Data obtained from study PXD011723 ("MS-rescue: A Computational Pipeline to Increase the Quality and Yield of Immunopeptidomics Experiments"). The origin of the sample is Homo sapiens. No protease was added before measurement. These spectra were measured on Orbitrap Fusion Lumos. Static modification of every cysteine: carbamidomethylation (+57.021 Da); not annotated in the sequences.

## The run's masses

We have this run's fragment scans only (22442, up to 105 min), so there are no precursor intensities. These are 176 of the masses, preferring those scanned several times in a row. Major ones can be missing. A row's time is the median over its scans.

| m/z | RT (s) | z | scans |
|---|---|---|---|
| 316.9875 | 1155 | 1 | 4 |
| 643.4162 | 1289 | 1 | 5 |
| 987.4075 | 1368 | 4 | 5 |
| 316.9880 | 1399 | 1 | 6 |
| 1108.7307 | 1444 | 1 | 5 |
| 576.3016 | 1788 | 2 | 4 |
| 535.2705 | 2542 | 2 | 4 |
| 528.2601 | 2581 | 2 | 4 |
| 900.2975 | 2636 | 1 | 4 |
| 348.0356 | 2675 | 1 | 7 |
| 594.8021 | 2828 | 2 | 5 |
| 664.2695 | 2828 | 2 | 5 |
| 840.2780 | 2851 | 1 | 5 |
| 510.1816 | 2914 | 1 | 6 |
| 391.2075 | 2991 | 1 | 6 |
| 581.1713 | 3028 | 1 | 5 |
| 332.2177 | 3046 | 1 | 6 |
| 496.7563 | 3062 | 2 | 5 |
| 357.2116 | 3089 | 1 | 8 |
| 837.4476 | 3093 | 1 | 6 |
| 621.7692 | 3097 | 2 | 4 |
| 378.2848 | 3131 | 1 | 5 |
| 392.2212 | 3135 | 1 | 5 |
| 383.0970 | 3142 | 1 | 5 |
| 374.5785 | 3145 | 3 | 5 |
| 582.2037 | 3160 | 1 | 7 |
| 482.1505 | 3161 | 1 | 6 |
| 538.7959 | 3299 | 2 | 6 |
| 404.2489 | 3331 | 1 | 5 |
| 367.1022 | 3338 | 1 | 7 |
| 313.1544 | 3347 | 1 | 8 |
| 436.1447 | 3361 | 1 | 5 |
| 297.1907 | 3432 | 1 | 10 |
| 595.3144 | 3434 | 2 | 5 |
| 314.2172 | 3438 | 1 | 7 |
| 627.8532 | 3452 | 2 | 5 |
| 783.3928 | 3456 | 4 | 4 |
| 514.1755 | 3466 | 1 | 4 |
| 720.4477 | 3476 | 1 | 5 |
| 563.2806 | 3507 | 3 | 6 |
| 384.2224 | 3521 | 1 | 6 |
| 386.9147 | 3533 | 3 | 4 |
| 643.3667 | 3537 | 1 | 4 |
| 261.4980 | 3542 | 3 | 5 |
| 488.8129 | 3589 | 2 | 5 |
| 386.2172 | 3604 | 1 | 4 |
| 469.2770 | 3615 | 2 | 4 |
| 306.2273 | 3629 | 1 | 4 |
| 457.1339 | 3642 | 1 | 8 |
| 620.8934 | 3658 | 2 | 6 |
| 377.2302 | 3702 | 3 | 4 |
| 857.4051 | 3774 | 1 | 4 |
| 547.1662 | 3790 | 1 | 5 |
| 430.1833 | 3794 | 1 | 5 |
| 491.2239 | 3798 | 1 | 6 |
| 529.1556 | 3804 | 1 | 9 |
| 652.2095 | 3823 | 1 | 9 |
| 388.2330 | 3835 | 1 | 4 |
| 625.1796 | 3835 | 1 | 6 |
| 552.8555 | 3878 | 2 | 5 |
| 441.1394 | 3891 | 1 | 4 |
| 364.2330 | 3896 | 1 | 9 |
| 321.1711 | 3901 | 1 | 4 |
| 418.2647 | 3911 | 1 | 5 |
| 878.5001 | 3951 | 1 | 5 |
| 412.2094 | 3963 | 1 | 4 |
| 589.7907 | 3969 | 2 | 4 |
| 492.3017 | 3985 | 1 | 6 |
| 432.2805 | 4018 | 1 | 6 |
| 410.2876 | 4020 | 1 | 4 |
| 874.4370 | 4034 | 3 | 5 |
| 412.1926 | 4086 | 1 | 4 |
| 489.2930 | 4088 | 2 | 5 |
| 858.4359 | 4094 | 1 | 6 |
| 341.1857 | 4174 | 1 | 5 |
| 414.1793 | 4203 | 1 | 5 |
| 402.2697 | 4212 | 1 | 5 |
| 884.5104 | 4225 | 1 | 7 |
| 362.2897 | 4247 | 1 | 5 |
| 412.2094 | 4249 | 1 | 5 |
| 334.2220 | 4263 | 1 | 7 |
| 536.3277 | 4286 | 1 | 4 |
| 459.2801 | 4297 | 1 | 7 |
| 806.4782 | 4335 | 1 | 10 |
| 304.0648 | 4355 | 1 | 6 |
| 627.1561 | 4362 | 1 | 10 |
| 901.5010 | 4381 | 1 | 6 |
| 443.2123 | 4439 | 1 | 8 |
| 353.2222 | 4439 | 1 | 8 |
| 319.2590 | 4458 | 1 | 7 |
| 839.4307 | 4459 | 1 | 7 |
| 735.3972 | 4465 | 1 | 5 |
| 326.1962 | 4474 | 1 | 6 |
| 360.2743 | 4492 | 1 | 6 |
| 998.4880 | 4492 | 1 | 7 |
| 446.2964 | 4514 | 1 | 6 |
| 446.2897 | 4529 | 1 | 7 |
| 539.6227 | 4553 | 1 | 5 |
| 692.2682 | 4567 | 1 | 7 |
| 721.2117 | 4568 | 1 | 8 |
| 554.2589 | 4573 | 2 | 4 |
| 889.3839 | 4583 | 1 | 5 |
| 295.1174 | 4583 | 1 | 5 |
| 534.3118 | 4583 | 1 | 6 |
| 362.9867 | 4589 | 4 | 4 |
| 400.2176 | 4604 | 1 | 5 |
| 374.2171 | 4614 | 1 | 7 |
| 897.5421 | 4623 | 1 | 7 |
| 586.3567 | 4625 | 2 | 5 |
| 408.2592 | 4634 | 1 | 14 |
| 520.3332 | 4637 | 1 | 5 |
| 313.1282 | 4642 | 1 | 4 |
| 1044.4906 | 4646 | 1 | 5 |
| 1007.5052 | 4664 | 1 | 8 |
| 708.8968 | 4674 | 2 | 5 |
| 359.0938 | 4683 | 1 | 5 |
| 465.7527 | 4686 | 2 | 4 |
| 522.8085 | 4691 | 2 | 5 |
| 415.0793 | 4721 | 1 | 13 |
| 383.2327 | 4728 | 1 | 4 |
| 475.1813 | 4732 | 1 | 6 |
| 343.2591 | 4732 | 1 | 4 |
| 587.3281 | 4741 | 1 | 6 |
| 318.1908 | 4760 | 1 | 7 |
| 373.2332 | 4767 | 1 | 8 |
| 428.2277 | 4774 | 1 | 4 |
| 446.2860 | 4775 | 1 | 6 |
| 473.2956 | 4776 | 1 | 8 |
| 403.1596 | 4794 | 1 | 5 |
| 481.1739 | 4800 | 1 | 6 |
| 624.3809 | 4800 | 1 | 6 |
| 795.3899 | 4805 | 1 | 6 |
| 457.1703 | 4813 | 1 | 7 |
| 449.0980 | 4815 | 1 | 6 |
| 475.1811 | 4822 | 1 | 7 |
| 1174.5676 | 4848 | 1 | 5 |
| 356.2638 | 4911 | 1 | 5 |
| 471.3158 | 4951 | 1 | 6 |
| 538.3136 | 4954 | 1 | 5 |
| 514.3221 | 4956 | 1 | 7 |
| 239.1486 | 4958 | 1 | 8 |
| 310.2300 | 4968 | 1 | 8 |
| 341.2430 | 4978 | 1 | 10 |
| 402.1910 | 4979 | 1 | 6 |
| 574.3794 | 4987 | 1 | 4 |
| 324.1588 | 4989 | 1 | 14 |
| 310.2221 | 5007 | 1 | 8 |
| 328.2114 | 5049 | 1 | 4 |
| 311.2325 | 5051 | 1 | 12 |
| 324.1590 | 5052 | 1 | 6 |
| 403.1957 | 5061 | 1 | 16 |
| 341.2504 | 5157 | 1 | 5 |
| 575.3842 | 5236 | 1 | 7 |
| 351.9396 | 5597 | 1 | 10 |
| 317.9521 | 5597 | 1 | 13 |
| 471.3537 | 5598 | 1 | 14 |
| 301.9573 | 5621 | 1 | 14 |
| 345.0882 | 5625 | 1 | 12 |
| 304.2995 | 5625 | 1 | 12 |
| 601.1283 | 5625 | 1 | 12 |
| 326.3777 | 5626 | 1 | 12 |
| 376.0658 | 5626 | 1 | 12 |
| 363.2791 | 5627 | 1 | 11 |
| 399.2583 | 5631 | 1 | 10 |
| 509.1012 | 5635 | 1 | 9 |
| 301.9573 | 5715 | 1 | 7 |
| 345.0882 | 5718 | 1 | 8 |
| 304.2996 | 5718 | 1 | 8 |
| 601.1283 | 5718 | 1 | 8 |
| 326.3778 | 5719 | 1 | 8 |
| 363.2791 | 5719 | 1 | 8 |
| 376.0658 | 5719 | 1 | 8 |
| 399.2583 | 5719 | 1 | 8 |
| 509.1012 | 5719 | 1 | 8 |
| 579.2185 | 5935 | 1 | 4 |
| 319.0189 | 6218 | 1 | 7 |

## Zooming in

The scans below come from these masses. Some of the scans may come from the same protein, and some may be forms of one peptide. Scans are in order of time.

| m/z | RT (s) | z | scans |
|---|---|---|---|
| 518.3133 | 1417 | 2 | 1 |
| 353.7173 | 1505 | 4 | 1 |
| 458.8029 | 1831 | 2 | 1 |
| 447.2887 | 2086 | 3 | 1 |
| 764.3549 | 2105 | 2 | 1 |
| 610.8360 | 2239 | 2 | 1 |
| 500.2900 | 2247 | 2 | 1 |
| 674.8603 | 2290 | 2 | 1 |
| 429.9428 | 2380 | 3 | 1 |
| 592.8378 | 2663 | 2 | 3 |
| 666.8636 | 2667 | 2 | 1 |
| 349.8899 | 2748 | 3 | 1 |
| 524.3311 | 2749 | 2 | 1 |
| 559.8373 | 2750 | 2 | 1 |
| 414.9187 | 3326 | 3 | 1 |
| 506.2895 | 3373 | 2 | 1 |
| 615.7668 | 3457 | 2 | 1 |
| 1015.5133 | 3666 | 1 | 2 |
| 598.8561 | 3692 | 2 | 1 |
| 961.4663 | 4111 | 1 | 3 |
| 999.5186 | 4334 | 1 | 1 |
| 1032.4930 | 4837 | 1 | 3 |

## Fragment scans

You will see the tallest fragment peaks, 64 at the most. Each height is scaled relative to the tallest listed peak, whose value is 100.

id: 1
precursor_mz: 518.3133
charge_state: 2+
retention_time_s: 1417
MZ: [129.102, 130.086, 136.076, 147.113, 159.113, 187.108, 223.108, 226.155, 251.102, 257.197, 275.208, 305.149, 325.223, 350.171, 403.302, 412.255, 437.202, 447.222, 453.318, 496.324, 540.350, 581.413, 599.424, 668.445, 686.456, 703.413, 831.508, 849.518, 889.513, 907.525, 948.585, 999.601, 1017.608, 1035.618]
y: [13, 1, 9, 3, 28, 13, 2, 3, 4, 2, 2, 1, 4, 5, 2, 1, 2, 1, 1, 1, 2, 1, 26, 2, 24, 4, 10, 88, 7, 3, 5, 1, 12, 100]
Fragment ions:
y1 +K 147.113
y2 +K 275.208
y3 +K 403.302
y5 +PV 599.424
y6 +S 686.456
y7 +Y 849.518
y8 +V 948.585
b2 +SV 187.108
b3 +Y 350.171
b4 +S 437.202
b8 889.513
y1-H2O 129.102
y1-NH3 130.086
y2-H2O 257.197
y6-H2O 668.445
y7-H2O 831.508
a2 159.113
precursor 1035.618
YS-CO internal 223.108
YS internal 251.102
PVK internal 325.223
SPVK internal 412.255
VYSP internal 447.222
PVKK internal 453.318
Imm-Y 136.076
Sequence: SVYSPVKKK
Match confidence: secure
Close rivals: none in contention

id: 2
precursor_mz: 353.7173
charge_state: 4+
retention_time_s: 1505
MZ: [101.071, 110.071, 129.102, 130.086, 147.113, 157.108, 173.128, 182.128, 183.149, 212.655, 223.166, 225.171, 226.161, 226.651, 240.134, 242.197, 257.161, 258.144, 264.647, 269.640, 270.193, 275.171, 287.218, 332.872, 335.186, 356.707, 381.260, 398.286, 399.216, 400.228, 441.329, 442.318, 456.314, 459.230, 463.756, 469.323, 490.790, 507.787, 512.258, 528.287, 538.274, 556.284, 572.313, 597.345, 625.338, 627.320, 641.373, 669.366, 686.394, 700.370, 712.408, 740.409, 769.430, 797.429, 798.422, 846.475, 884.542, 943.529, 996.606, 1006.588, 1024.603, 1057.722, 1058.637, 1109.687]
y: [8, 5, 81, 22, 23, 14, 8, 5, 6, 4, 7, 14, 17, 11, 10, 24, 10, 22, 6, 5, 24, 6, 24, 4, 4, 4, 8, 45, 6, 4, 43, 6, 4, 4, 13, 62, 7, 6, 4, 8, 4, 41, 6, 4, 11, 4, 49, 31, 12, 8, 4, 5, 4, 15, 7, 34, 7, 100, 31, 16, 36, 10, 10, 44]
Fragment ions:
y1 +K 147.113
y2 +Q 275.171
y7 846.475
y8 +P 943.529
y9^2 +A 507.787
b2 +RI 270.193
b3 +K 398.286
b4 +A 469.323
b9 1024.603
y1-H2O 129.102
y1-NH3 130.086
y2-H2O 257.161
y2-NH3 258.144
y8-NH3^2 463.756
b3-NH3 381.260
b4-H2O^2 226.161
b4-NH3^2 226.651
b9-H2O 1006.588
a2 242.197
a4 441.329
a9 996.606
SRNT internal 459.230
PSRNT internal 556.284
PSRNTI internal 669.366
Imm-Q 101.071
Sequence: RIKAPSRNTIQK
Match confidence: secure
Close rivals: none in contention

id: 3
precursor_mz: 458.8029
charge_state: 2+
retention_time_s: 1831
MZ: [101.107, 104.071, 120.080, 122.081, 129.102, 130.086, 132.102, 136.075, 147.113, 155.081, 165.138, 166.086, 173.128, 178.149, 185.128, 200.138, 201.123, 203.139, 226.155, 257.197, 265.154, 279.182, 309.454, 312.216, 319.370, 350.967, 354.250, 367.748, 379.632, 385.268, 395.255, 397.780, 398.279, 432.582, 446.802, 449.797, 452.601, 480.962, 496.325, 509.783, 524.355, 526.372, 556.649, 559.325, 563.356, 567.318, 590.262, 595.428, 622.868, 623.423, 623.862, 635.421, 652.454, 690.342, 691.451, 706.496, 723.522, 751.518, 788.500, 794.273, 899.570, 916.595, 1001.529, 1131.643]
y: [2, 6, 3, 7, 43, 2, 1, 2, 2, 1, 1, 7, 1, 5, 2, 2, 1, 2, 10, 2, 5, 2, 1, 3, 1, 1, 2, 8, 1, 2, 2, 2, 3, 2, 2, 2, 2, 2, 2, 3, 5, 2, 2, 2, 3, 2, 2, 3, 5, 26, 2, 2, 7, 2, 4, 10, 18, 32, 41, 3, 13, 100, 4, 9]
Fragment ions:
y1 +F 166.086
y2 +V 265.154
y5 +KGL 563.356
y6 +K 691.451
y7 +P 788.500
b2 +KP 226.155
b3 +K 354.250
b6 +KGL 652.454
b7 +V 751.518
b6-NH3 635.421
b7-NH3^2 367.748
a1 101.107
a7 723.522
precursor-H2O^2 449.797
precursor 916.595
KGLV internal 398.279
PKKGL internal 524.355
PKKGLV internal 623.423
Imm-F 120.080
Sequence: KPKKGLVF
Match confidence: secure
Close rivals: none in contention

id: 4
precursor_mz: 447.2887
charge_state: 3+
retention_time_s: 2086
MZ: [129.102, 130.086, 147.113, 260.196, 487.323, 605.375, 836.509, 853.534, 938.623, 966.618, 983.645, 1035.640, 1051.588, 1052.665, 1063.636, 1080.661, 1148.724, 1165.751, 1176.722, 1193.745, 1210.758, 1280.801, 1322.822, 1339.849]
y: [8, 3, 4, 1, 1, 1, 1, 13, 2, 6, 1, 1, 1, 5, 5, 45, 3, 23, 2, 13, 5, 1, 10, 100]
Fragment ions:
y1 +K 147.113
y2 +L 260.196
y4 +LN 487.323
b7 853.534
b8 +L 966.618
b9 +N 1080.661
b10 +L 1193.745
y1-H2O 129.102
y1-NH3 130.086
b7-NH3 836.509
b9-NH3 1063.636
b10-NH3 1176.722
a8 938.623
a9 1052.665
a10 1165.751
precursor 1339.849
Sequence: RIKRALDLNLK
Match confidence: probable
Close rivals: none in contention

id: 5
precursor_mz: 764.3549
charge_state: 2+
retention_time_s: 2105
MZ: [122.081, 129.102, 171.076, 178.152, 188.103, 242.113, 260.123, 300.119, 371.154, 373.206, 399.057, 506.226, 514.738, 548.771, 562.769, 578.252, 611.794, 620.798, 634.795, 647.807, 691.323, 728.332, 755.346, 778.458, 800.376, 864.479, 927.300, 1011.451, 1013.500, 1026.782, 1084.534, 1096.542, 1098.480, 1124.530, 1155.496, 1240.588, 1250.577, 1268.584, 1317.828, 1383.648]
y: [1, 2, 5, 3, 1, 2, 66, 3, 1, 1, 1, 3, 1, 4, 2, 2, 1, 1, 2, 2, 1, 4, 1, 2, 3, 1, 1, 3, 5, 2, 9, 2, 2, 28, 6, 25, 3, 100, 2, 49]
Fragment ions: nothing assigned
Sequence: none found

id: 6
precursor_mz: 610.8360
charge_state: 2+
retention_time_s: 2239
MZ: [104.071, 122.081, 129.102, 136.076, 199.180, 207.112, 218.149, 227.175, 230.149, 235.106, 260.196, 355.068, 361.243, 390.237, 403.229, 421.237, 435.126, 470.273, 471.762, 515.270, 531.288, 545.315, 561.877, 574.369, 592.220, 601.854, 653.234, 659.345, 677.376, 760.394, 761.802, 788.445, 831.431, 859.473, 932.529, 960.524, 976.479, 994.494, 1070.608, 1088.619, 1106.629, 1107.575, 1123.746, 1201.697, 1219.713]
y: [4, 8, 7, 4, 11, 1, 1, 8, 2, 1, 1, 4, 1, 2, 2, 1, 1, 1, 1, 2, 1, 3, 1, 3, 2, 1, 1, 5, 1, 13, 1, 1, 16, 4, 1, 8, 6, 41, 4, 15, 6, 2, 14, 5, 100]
Fragment ions:
y2 +AK 218.149
y4 +GQ 403.229
y5 +Q 531.288
y6 +Q 659.345
y7 +T 760.394
y8 +A 831.431
y9 +Y 994.494
y10 +L 1107.575
b2 +LL 227.175
b3 +Y 390.237
y1-H2O 129.102
y9-H2O 976.479
a2 199.180
Imm-Y 136.076
Sequence: LLYATQQGQAK
Match confidence: secure
Close rivals: none in contention

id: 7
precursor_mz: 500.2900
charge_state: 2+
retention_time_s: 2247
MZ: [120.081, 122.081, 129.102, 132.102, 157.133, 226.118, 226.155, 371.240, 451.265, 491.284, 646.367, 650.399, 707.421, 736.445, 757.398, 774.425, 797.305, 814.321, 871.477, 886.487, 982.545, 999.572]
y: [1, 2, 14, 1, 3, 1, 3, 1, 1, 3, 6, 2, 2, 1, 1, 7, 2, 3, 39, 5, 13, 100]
Fragment ions:
y1 +L 132.102
y6 646.367
y7 +Q 774.425
y8 +P 871.477
b2 +KP 226.155
y7-NH3 757.398
precursor-H2O^2 491.284
precursor 999.572
Imm-F 120.081
Sequence: KPQGPRGFL
Match confidence: secure
Close rivals: none in contention

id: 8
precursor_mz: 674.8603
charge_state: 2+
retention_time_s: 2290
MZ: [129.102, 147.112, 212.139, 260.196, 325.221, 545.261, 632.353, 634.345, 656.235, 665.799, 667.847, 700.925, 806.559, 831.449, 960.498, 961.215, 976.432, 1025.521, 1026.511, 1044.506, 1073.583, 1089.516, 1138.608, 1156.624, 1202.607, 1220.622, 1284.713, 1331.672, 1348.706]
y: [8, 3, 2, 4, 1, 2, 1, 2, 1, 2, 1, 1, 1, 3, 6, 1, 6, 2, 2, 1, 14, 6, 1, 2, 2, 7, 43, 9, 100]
Fragment ions:
y1 +K 147.112
y2 +L 260.196
y7 831.449
y8 +E 960.498
y9 +L 1073.583
y10 +M[+15.9949] 1220.622
b8 976.432
b9 +I 1089.516
b9^2 545.261
b10 +L 1202.607
y1-H2O 129.102
y10-CH4SO 1156.624
b2-CH4SO 212.139
b3-CH4SO 325.221
b9-CH4SO 1025.521
b10-CH4SO 1138.608
precursor 1348.706
Sequence: KM[+15.9949]LEENTNILK
Match confidence: secure
Close rivals: none in contention

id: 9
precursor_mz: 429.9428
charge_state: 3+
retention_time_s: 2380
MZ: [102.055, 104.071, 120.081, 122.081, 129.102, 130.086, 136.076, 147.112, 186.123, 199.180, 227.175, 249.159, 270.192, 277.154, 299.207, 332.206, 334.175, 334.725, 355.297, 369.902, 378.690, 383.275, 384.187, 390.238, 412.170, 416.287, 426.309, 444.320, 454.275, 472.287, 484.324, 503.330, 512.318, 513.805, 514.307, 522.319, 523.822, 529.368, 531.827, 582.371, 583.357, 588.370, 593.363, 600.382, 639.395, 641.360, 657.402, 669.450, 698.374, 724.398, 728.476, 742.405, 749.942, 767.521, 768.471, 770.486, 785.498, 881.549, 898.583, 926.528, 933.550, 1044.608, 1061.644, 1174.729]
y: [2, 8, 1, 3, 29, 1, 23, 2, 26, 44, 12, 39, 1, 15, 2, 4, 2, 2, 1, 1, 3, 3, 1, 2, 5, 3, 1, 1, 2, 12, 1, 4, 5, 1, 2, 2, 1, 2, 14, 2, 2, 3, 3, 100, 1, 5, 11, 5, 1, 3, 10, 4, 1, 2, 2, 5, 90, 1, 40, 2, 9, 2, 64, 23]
Fragment ions:
y1 +K 147.112
y5 600.382
y6 +K 728.476
y8 +IG 898.583
y9 +Y 1061.644
y10 +I 1174.729
b2 +II 227.175
b3 +Y 390.238
b7 785.498
y1-H2O 129.102
y1-NH3 130.086
y5-H2O 582.371
y5-NH3 583.357
y8-NH3 881.549
y9-H2O^2 522.319
b7-NH3 768.471
a2 199.180
GK internal 186.123
IY-CO internal 249.159
LR internal 270.192
IY internal 277.154
IGK internal 299.207
YIG internal 334.175
PSLR internal 454.275
Imm-Y 136.076
Sequence: IIYIGKPSLRK
Match confidence: secure
Close rivals: none in contention

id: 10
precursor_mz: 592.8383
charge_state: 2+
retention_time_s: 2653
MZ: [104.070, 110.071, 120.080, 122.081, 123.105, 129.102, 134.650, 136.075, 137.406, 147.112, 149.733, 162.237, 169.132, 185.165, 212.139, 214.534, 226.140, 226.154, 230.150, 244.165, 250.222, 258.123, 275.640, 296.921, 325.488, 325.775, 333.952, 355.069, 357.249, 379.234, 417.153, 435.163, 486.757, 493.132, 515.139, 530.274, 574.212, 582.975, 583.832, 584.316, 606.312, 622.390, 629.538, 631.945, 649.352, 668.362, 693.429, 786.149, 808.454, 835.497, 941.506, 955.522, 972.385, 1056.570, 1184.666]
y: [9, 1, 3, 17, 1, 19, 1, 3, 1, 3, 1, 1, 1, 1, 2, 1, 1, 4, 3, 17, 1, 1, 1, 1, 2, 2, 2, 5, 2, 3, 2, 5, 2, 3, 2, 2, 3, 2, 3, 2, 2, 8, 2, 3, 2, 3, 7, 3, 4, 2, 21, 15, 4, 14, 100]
Fragment ions:
y1 +K 147.112
y2 +P 244.165
y3 +L 357.249
y6 +PPA 622.390
y7 +A 693.429
y8 +D 808.454
y9 +F 955.522
y10 +T 1056.570
b2 +KT 230.150
b9 941.506
y1-H2O 129.102
y2-H2O 226.154
b2-H2O 212.139
precursor-H2O^2 583.832
precursor 1184.666
PPAL internal 379.234
Imm-F 120.080
Sequence: KTFDAPPALPK
Match confidence: secure
Close rivals: none in contention

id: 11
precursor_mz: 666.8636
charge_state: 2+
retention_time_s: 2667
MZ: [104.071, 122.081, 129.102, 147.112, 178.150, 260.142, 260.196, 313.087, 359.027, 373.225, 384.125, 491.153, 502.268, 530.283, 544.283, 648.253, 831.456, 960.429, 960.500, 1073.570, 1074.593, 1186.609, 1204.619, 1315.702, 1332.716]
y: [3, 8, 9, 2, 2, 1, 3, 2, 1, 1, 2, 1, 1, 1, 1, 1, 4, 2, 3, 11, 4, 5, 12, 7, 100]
Compared with scan 8, the neutral mass is about 15.99 Da lighter. The peaks in common include that scan's y1, y2, y7, y8 and y9. Moved by the same mass: scan 8's b10 to 1186.609, y10 to 1204.619.
Fragment ions:
y1 +K 147.112
y2 +L 260.196
y7 831.456
y8 +E 960.500
y9 +L 1073.570
y10 +M 1204.619
b2 +KM 260.142
b3 +L 373.225
b4 +E 502.268
b10 1186.609
y1-H2O 129.102
precursor 1332.716
Sequence: KMLEENTNILK
Match confidence: secure
Close rivals: none in contention

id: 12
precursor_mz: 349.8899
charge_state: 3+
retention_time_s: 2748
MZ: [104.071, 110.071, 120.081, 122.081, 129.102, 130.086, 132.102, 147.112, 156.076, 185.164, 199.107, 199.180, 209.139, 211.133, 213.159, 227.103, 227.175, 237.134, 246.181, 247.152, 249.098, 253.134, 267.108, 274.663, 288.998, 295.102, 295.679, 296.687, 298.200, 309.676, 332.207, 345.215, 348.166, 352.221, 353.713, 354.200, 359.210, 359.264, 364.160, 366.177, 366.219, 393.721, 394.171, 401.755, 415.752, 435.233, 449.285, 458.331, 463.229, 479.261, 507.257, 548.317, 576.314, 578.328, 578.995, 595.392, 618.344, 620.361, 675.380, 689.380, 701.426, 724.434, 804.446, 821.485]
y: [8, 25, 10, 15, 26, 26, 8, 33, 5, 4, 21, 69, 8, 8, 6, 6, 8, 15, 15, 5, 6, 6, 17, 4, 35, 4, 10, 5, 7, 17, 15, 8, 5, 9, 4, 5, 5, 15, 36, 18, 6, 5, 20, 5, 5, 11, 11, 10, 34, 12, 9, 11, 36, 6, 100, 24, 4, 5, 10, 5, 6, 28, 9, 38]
Fragment ions:
y1 +K 147.112
y2 +V 246.181
y3 +L 359.264
y4 +V 458.331
y5 +H 595.392
y5^2 298.200
y6 +E 724.434
y7 +P 821.485
b2 +LL 227.175
y1-H2O 129.102
y1-NH3 130.086
y6-H2O^2 353.713
a2 199.180
EHV-H2O internal 348.166
PEH internal 364.160
EHV internal 366.177
HVLV internal 449.285
PEHV internal 463.229
EHVL internal 479.261
PEHVL internal 576.314
PEHVLV internal 675.380
Imm-H 110.071
Sequence: LLPEHVLVK
Match confidence: secure
Close rivals: none in contention

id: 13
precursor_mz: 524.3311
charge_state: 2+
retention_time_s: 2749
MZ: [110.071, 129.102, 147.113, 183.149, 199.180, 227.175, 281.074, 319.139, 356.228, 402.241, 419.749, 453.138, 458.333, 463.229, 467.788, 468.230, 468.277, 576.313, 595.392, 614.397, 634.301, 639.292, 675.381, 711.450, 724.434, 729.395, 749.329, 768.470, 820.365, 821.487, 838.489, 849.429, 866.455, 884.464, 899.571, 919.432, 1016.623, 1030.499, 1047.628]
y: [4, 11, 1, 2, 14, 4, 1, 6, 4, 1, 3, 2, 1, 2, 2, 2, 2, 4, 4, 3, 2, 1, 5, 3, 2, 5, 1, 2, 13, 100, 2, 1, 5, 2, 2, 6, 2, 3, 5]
The same neutral mass as scan 12, at another charge and at about the same time. Recurring here: scan 12's b2, y1, y4, y5, y6 and y7.
Fragment ions:
y1 +K 147.113
y4 +VLV 458.333
y5 +H 595.392
y6 +E 724.434
y7 +P 821.487
y8^2 +L 467.788
b2 +LL 227.175
y1-H2O 129.102
y7-H2O^2 402.241
a2 199.180
PEHV internal 463.229
PEHVL internal 576.313
PEHVLV internal 675.381
Imm-H 110.071
Sequence: LLPEHVLVK
Match confidence: secure
Close rivals: none in contention
Further peaks fit a co-eluting peptide: KVADMALHY (2+, m/z 524.27): y2 319.139, y5 634.301, b7 729.395, y6 749.329, y7 820.365, b8 866.455, y8 919.432

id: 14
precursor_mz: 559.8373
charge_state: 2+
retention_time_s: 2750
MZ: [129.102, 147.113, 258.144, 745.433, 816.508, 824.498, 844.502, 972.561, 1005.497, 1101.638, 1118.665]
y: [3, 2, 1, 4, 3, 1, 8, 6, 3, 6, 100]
Fragment ions:
y1 +K 147.113
b7 745.433
b8 +V 844.502
b9 +Q 972.561
y1-H2O 129.102
y2-NH3 258.144
a8 816.508
precursor 1118.665
Sequence: RLFTIGGVQK
Match confidence: probable
Close rivals: none in contention

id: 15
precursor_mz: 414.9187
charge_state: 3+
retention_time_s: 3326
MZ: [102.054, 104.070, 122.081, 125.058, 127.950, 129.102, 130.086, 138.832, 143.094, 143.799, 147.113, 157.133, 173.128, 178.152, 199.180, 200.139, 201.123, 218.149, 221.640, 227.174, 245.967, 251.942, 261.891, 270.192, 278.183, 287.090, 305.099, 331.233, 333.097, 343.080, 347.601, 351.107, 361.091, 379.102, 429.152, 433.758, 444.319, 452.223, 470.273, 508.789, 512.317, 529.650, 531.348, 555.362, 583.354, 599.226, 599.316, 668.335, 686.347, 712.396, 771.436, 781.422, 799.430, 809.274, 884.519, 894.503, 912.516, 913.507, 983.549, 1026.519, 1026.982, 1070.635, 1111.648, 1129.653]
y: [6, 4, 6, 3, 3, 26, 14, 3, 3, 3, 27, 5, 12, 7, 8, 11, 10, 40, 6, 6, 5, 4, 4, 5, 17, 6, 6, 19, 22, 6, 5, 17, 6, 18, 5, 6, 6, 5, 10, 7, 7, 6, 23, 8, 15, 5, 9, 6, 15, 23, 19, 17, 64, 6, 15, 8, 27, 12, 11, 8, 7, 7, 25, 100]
Fragment ions:
y1 +K 147.113
y2 +A 218.149
y3 +I 331.233
y4 +L 444.319
y5 +S 531.348
y9^2 508.789
y10 +L 1129.653
b2 +LL 227.174
b4 +RE 512.317
b5 +A 583.354
b6 +E 712.396
b7 +S 799.430
b8 +L 912.516
y1-H2O 129.102
y1-NH3 130.086
y2-H2O 200.139
y2-NH3 201.123
y10-H2O 1111.648
b7-H2O 781.422
b8-H2O 894.503
a2 199.180
a5 555.362
a7 771.436
a8 884.519
LR internal 270.192
LREA internal 470.273
Imm-E 102.054
Sequence: LLREAESLIAK
Match confidence: secure
Close rivals: none in contention

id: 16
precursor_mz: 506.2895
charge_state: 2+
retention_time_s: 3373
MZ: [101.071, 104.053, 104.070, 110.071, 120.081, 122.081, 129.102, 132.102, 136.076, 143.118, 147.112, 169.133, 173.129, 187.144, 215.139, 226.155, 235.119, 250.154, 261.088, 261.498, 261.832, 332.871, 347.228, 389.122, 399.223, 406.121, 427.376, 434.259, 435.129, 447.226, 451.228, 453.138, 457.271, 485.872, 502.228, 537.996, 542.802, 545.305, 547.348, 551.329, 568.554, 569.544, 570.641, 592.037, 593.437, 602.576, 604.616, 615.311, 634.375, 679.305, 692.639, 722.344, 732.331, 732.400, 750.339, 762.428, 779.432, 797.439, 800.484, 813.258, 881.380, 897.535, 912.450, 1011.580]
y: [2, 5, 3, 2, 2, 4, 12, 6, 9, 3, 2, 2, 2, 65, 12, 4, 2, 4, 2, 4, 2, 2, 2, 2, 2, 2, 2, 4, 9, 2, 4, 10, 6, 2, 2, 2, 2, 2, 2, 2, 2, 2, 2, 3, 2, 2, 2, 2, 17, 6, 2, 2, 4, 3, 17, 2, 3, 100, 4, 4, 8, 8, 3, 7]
Fragment ions:
y1 +K 147.112
y3 +SL 347.228
y4 +S 434.259
y5 +I 547.348
y6 +S 634.375
y7 +Y 797.439
y7^2 399.223
b2 +TI 215.139
y1-H2O 129.102
y7-H2O 779.432
b4-H2O 447.226
a2 187.144
Imm-Y 136.076
Sequence: TIYSISSLK
Match confidence: secure
Close rivals: none in contention

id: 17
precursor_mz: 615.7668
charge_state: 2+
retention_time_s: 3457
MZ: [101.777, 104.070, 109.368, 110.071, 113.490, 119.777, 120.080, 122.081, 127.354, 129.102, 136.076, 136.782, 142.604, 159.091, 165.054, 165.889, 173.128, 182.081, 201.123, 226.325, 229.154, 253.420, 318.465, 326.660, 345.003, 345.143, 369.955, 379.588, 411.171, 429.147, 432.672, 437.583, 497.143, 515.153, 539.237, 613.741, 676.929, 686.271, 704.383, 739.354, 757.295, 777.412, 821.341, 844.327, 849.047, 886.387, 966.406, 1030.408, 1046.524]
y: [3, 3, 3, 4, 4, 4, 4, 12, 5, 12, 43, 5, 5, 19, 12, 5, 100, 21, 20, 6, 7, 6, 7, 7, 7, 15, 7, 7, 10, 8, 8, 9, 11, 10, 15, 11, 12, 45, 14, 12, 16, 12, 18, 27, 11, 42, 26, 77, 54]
Fragment ions:
y1 +Y 182.081
y2 +Y 345.143
y5 +HQM[+15.9949] 757.295
y6 +S 844.327
y7 +W 1030.408
b2 +SI 201.123
b6 739.354
b7 +M[+15.9949] 886.387
y7-CH4SO 966.406
a2 173.128
WSHQ internal 539.237
Imm-H 110.071
Imm-Y 136.076
Imm-W 159.091
Sequence: SIWSHQM[+15.9949]YY
Match confidence: secure
Close rivals: none in contention

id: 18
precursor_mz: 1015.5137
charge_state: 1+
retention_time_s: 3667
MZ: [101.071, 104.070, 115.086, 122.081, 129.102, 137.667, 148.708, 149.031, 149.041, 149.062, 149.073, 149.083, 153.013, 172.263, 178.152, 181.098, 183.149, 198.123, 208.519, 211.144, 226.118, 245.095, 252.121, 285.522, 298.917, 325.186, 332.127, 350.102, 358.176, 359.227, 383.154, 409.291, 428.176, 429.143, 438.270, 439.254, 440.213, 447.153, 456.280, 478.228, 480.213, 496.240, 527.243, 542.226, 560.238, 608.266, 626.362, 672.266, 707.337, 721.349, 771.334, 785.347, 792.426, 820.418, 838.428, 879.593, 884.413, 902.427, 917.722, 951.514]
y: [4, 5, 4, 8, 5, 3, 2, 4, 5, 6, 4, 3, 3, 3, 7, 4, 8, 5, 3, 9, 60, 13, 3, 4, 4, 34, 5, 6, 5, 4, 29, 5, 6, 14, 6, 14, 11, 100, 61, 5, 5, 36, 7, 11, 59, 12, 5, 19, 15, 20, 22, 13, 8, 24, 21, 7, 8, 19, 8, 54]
Fragment ions:
y3 +QVL 359.227
y4 +P 456.280
y8 902.427
b2 +IP 211.144
b3 +M[+15.9949] 358.176
b5 +SD 560.238
b7 +PQ 785.347
b8 +V 884.413
y4-H2O 438.270
y4-NH3 439.254
y8-CH4SO 838.428
b5-CH4SO 496.240
b5-H2O 542.226
b7-CH4SO 721.349
b8-CH4SO 820.418
a2 183.149
precursor-CH4SO 951.514
PQV internal 325.186
PM[+15.9949]S internal 332.127
M[+15.9949]SD internal 350.102
SDPQ internal 428.176
DPQV internal 440.213
PM[+15.9949]SD internal 447.153
PM[+15.9949]SDPQ internal 672.266
Imm-Q 101.071
Sequence: IPM[+15.9949]SDPQVL
Match confidence: secure
Close rivals: none in contention

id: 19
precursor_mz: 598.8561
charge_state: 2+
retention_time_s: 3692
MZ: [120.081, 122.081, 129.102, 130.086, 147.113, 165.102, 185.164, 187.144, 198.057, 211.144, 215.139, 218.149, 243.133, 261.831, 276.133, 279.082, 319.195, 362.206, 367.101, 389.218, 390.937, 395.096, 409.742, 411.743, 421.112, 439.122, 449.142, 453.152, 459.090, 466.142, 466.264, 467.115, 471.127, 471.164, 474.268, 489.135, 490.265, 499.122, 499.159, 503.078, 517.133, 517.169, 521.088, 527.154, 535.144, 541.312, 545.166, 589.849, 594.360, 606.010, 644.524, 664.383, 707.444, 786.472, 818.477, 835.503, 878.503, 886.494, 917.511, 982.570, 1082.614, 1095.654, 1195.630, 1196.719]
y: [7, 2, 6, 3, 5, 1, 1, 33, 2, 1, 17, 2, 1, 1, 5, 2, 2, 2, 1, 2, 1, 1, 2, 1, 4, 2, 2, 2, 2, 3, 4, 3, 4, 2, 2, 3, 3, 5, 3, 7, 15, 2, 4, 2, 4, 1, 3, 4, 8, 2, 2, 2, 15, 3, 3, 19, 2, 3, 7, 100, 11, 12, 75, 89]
Fragment ions:
y1 +K 147.113
y2 +A 218.149
y3 +T 319.195
y4 +F 466.264
y5 +K 594.360
y6 +L 707.444
y7 +Q 835.503
y8 +F 982.570
y9 +L 1095.654
b2 +TL 215.139
b3 +F 362.206
b4 +Q 490.265
b7 +LKF 878.503
y1-H2O 129.102
y1-NH3 130.086
y7-NH3 818.477
y7-NH3^2 409.742
a2 187.144
precursor-H2O^2 589.849
FQ internal 276.133
LFQ internal 389.218
Imm-F 120.081
Sequence: TLFQLKFTAK
Match confidence: secure
Close rivals: none in contention

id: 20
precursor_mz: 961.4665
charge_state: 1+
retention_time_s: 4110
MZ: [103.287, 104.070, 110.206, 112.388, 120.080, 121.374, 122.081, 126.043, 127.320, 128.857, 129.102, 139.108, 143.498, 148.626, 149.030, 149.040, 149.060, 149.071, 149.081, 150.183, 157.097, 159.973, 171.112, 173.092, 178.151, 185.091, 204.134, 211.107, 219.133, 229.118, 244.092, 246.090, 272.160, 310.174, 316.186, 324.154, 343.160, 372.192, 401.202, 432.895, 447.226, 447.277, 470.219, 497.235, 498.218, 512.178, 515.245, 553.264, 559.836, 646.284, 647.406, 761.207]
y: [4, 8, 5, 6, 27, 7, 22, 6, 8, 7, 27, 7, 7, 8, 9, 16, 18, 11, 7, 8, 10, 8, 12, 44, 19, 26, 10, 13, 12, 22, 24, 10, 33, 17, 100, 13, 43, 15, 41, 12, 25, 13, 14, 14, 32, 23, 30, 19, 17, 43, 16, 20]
Fragment ions:
y2 +SL 219.133
y3 +P 316.186
y4 +M 447.226
b2 +TA 173.092
b3 +V 272.160
b4 +E 401.202
b5 +N 515.245
b6 +M 646.284
b5-H2O 497.235
b5-NH3 498.218
VEN internal 343.160
Sequence: TAVENMPSL
Match confidence: secure
Close rivals: none in contention

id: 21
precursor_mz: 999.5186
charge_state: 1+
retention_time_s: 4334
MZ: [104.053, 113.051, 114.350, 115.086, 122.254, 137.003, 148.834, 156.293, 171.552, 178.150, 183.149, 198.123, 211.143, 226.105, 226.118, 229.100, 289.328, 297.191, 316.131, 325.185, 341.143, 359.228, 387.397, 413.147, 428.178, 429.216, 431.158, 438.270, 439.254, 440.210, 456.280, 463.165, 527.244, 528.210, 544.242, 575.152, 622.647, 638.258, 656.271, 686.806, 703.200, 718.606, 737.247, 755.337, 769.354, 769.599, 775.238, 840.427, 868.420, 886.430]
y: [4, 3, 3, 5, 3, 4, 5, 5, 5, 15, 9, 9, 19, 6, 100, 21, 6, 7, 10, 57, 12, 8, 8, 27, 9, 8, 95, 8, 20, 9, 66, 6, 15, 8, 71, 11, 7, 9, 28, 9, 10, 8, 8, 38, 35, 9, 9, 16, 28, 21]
Compared with scan 18, the neutral mass is about 16.00 Da lighter. Shared peaks include that scan's b2, y3 and y4. Shifted by that mass: scan 18's b5 to 544.242, b7 to 769.354, b8 to 868.420, y8 to 886.430.
Fragment ions:
y3 +QVL 359.228
y4 +P 456.280
y8 886.430
b2 +IP 211.143
b4 +MS 429.216
b5 +D 544.242
b7 +PQ 769.354
b8 +V 868.420
y4-H2O 438.270
y4-NH3 439.254
a2 183.149
a8 840.427
PMS internal 316.131
PQV internal 325.185
DPQ internal 341.143
SDPQ internal 428.178
PMSD internal 431.158
DPQV internal 440.210
PMSDP internal 528.210
PMSDPQ internal 656.271
Imm-M 104.053
Sequence: IPMSDPQVL
Match confidence: secure
Close rivals: none in contention

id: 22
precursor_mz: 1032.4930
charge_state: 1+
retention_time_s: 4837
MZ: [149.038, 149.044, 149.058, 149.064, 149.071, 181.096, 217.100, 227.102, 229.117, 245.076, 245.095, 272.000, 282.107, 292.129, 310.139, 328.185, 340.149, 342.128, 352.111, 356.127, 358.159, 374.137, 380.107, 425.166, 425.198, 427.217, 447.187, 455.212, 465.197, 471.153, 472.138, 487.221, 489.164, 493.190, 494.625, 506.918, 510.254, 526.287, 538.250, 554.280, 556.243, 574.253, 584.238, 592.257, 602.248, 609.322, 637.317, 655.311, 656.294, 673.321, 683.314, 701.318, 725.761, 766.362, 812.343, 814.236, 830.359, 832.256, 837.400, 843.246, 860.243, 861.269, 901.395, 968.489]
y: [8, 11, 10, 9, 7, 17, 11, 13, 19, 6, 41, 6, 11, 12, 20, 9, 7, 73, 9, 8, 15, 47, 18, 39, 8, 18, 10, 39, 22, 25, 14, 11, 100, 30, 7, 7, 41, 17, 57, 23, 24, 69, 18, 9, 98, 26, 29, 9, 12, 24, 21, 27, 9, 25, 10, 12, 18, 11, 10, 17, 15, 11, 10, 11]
Fragment ions:
b2 +M[+15.9949]P 245.095
b3 +E 374.137
b4 +D 489.164
b5 +L 602.248
b6 +V 701.318
b7 +E 830.359
b8 +A 901.395
b2-CH4SO 181.096
b3-CH4SO 310.139
b4-CH4SO 425.166
b4-H2O 471.153
b5-CH4SO 538.250
b5-H2O 584.238
b6-CH4SO 637.317
b7-CH4SO 766.362
b7-H2O 812.343
b8-CH4SO 837.400
a2 217.100
a5 574.253
a6 673.321
precursor-CH4SO 968.489
DLV internal 328.185
EDL-H2O internal 340.149
PED internal 342.128
EDL internal 358.159
PEDL internal 455.212
PEDLV internal 554.280
Sequence: M[+15.9949]PEDLVEAL
Match confidence: secure
Close rivals: none in contention

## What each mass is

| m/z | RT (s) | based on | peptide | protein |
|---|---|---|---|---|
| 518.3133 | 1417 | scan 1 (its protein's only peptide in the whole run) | SVYSPVKKK | NUP42 (rests on one peptide) |
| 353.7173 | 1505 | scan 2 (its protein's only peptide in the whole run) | RIKAPSRNTIQK | MAP3K1 (rests on one peptide) |
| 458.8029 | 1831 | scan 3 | KPKKGLVF | KMT2A |
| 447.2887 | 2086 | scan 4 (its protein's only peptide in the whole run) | RIKRALDLNLK | UQCRB (rests on one peptide) |
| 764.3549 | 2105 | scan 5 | unknown | - |
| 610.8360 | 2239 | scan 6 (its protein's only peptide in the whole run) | LLYATQQGQAK | MTRR (rests on one peptide) |
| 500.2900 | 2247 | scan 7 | KPQGPRGFL | ALG8 |
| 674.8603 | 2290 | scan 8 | KM[+15.9949]LEENTNILK | TMOD3 |
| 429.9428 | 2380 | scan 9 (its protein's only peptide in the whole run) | IIYIGKPSLRK | MICU2 (rests on one peptide) |
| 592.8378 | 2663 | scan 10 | KTFDAPPALPK | PTTG1 |
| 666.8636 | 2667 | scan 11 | KMLEENTNILK | TMOD3 |
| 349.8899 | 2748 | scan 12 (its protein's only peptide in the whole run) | LLPEHVLVK | FBXO46 (rests on one peptide) |
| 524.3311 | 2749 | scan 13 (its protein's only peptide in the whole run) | LLPEHVLVK | FBXO46 (rests on one peptide) |
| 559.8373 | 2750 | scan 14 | RLFTIGGVQK | WDHD1 |
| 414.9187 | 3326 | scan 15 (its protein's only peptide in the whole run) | LLREAESLIAK | CCT2 (rests on one peptide) |
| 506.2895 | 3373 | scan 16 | TIYSISSLK | ALG8 |
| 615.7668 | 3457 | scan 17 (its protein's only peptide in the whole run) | SIWSHQM[+15.9949]YY | TM9SF2 (rests on one peptide) |
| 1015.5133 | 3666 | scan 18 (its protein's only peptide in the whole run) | IPM[+15.9949]SDPQVL | FGD3 (rests on one peptide) |
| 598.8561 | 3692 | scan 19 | TLFQLKFTAK | CHMP1A |
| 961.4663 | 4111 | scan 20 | TAVENMPSL | FASN |
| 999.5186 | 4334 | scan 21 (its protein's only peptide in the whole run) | IPMSDPQVL | FGD3 (rests on one peptide) |
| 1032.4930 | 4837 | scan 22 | M[+15.9949]PEDLVEAL | HSD17B4 |

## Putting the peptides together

- Scans 7 and 16: 2 peptides of Dolichyl pyrophosphate Glc1Man9GlcNAc2 alpha-1,3-glucosyltransferase (ALG8, Q9BVK2). These scans cover residues 355-363 and 438-446 of its 526 residues.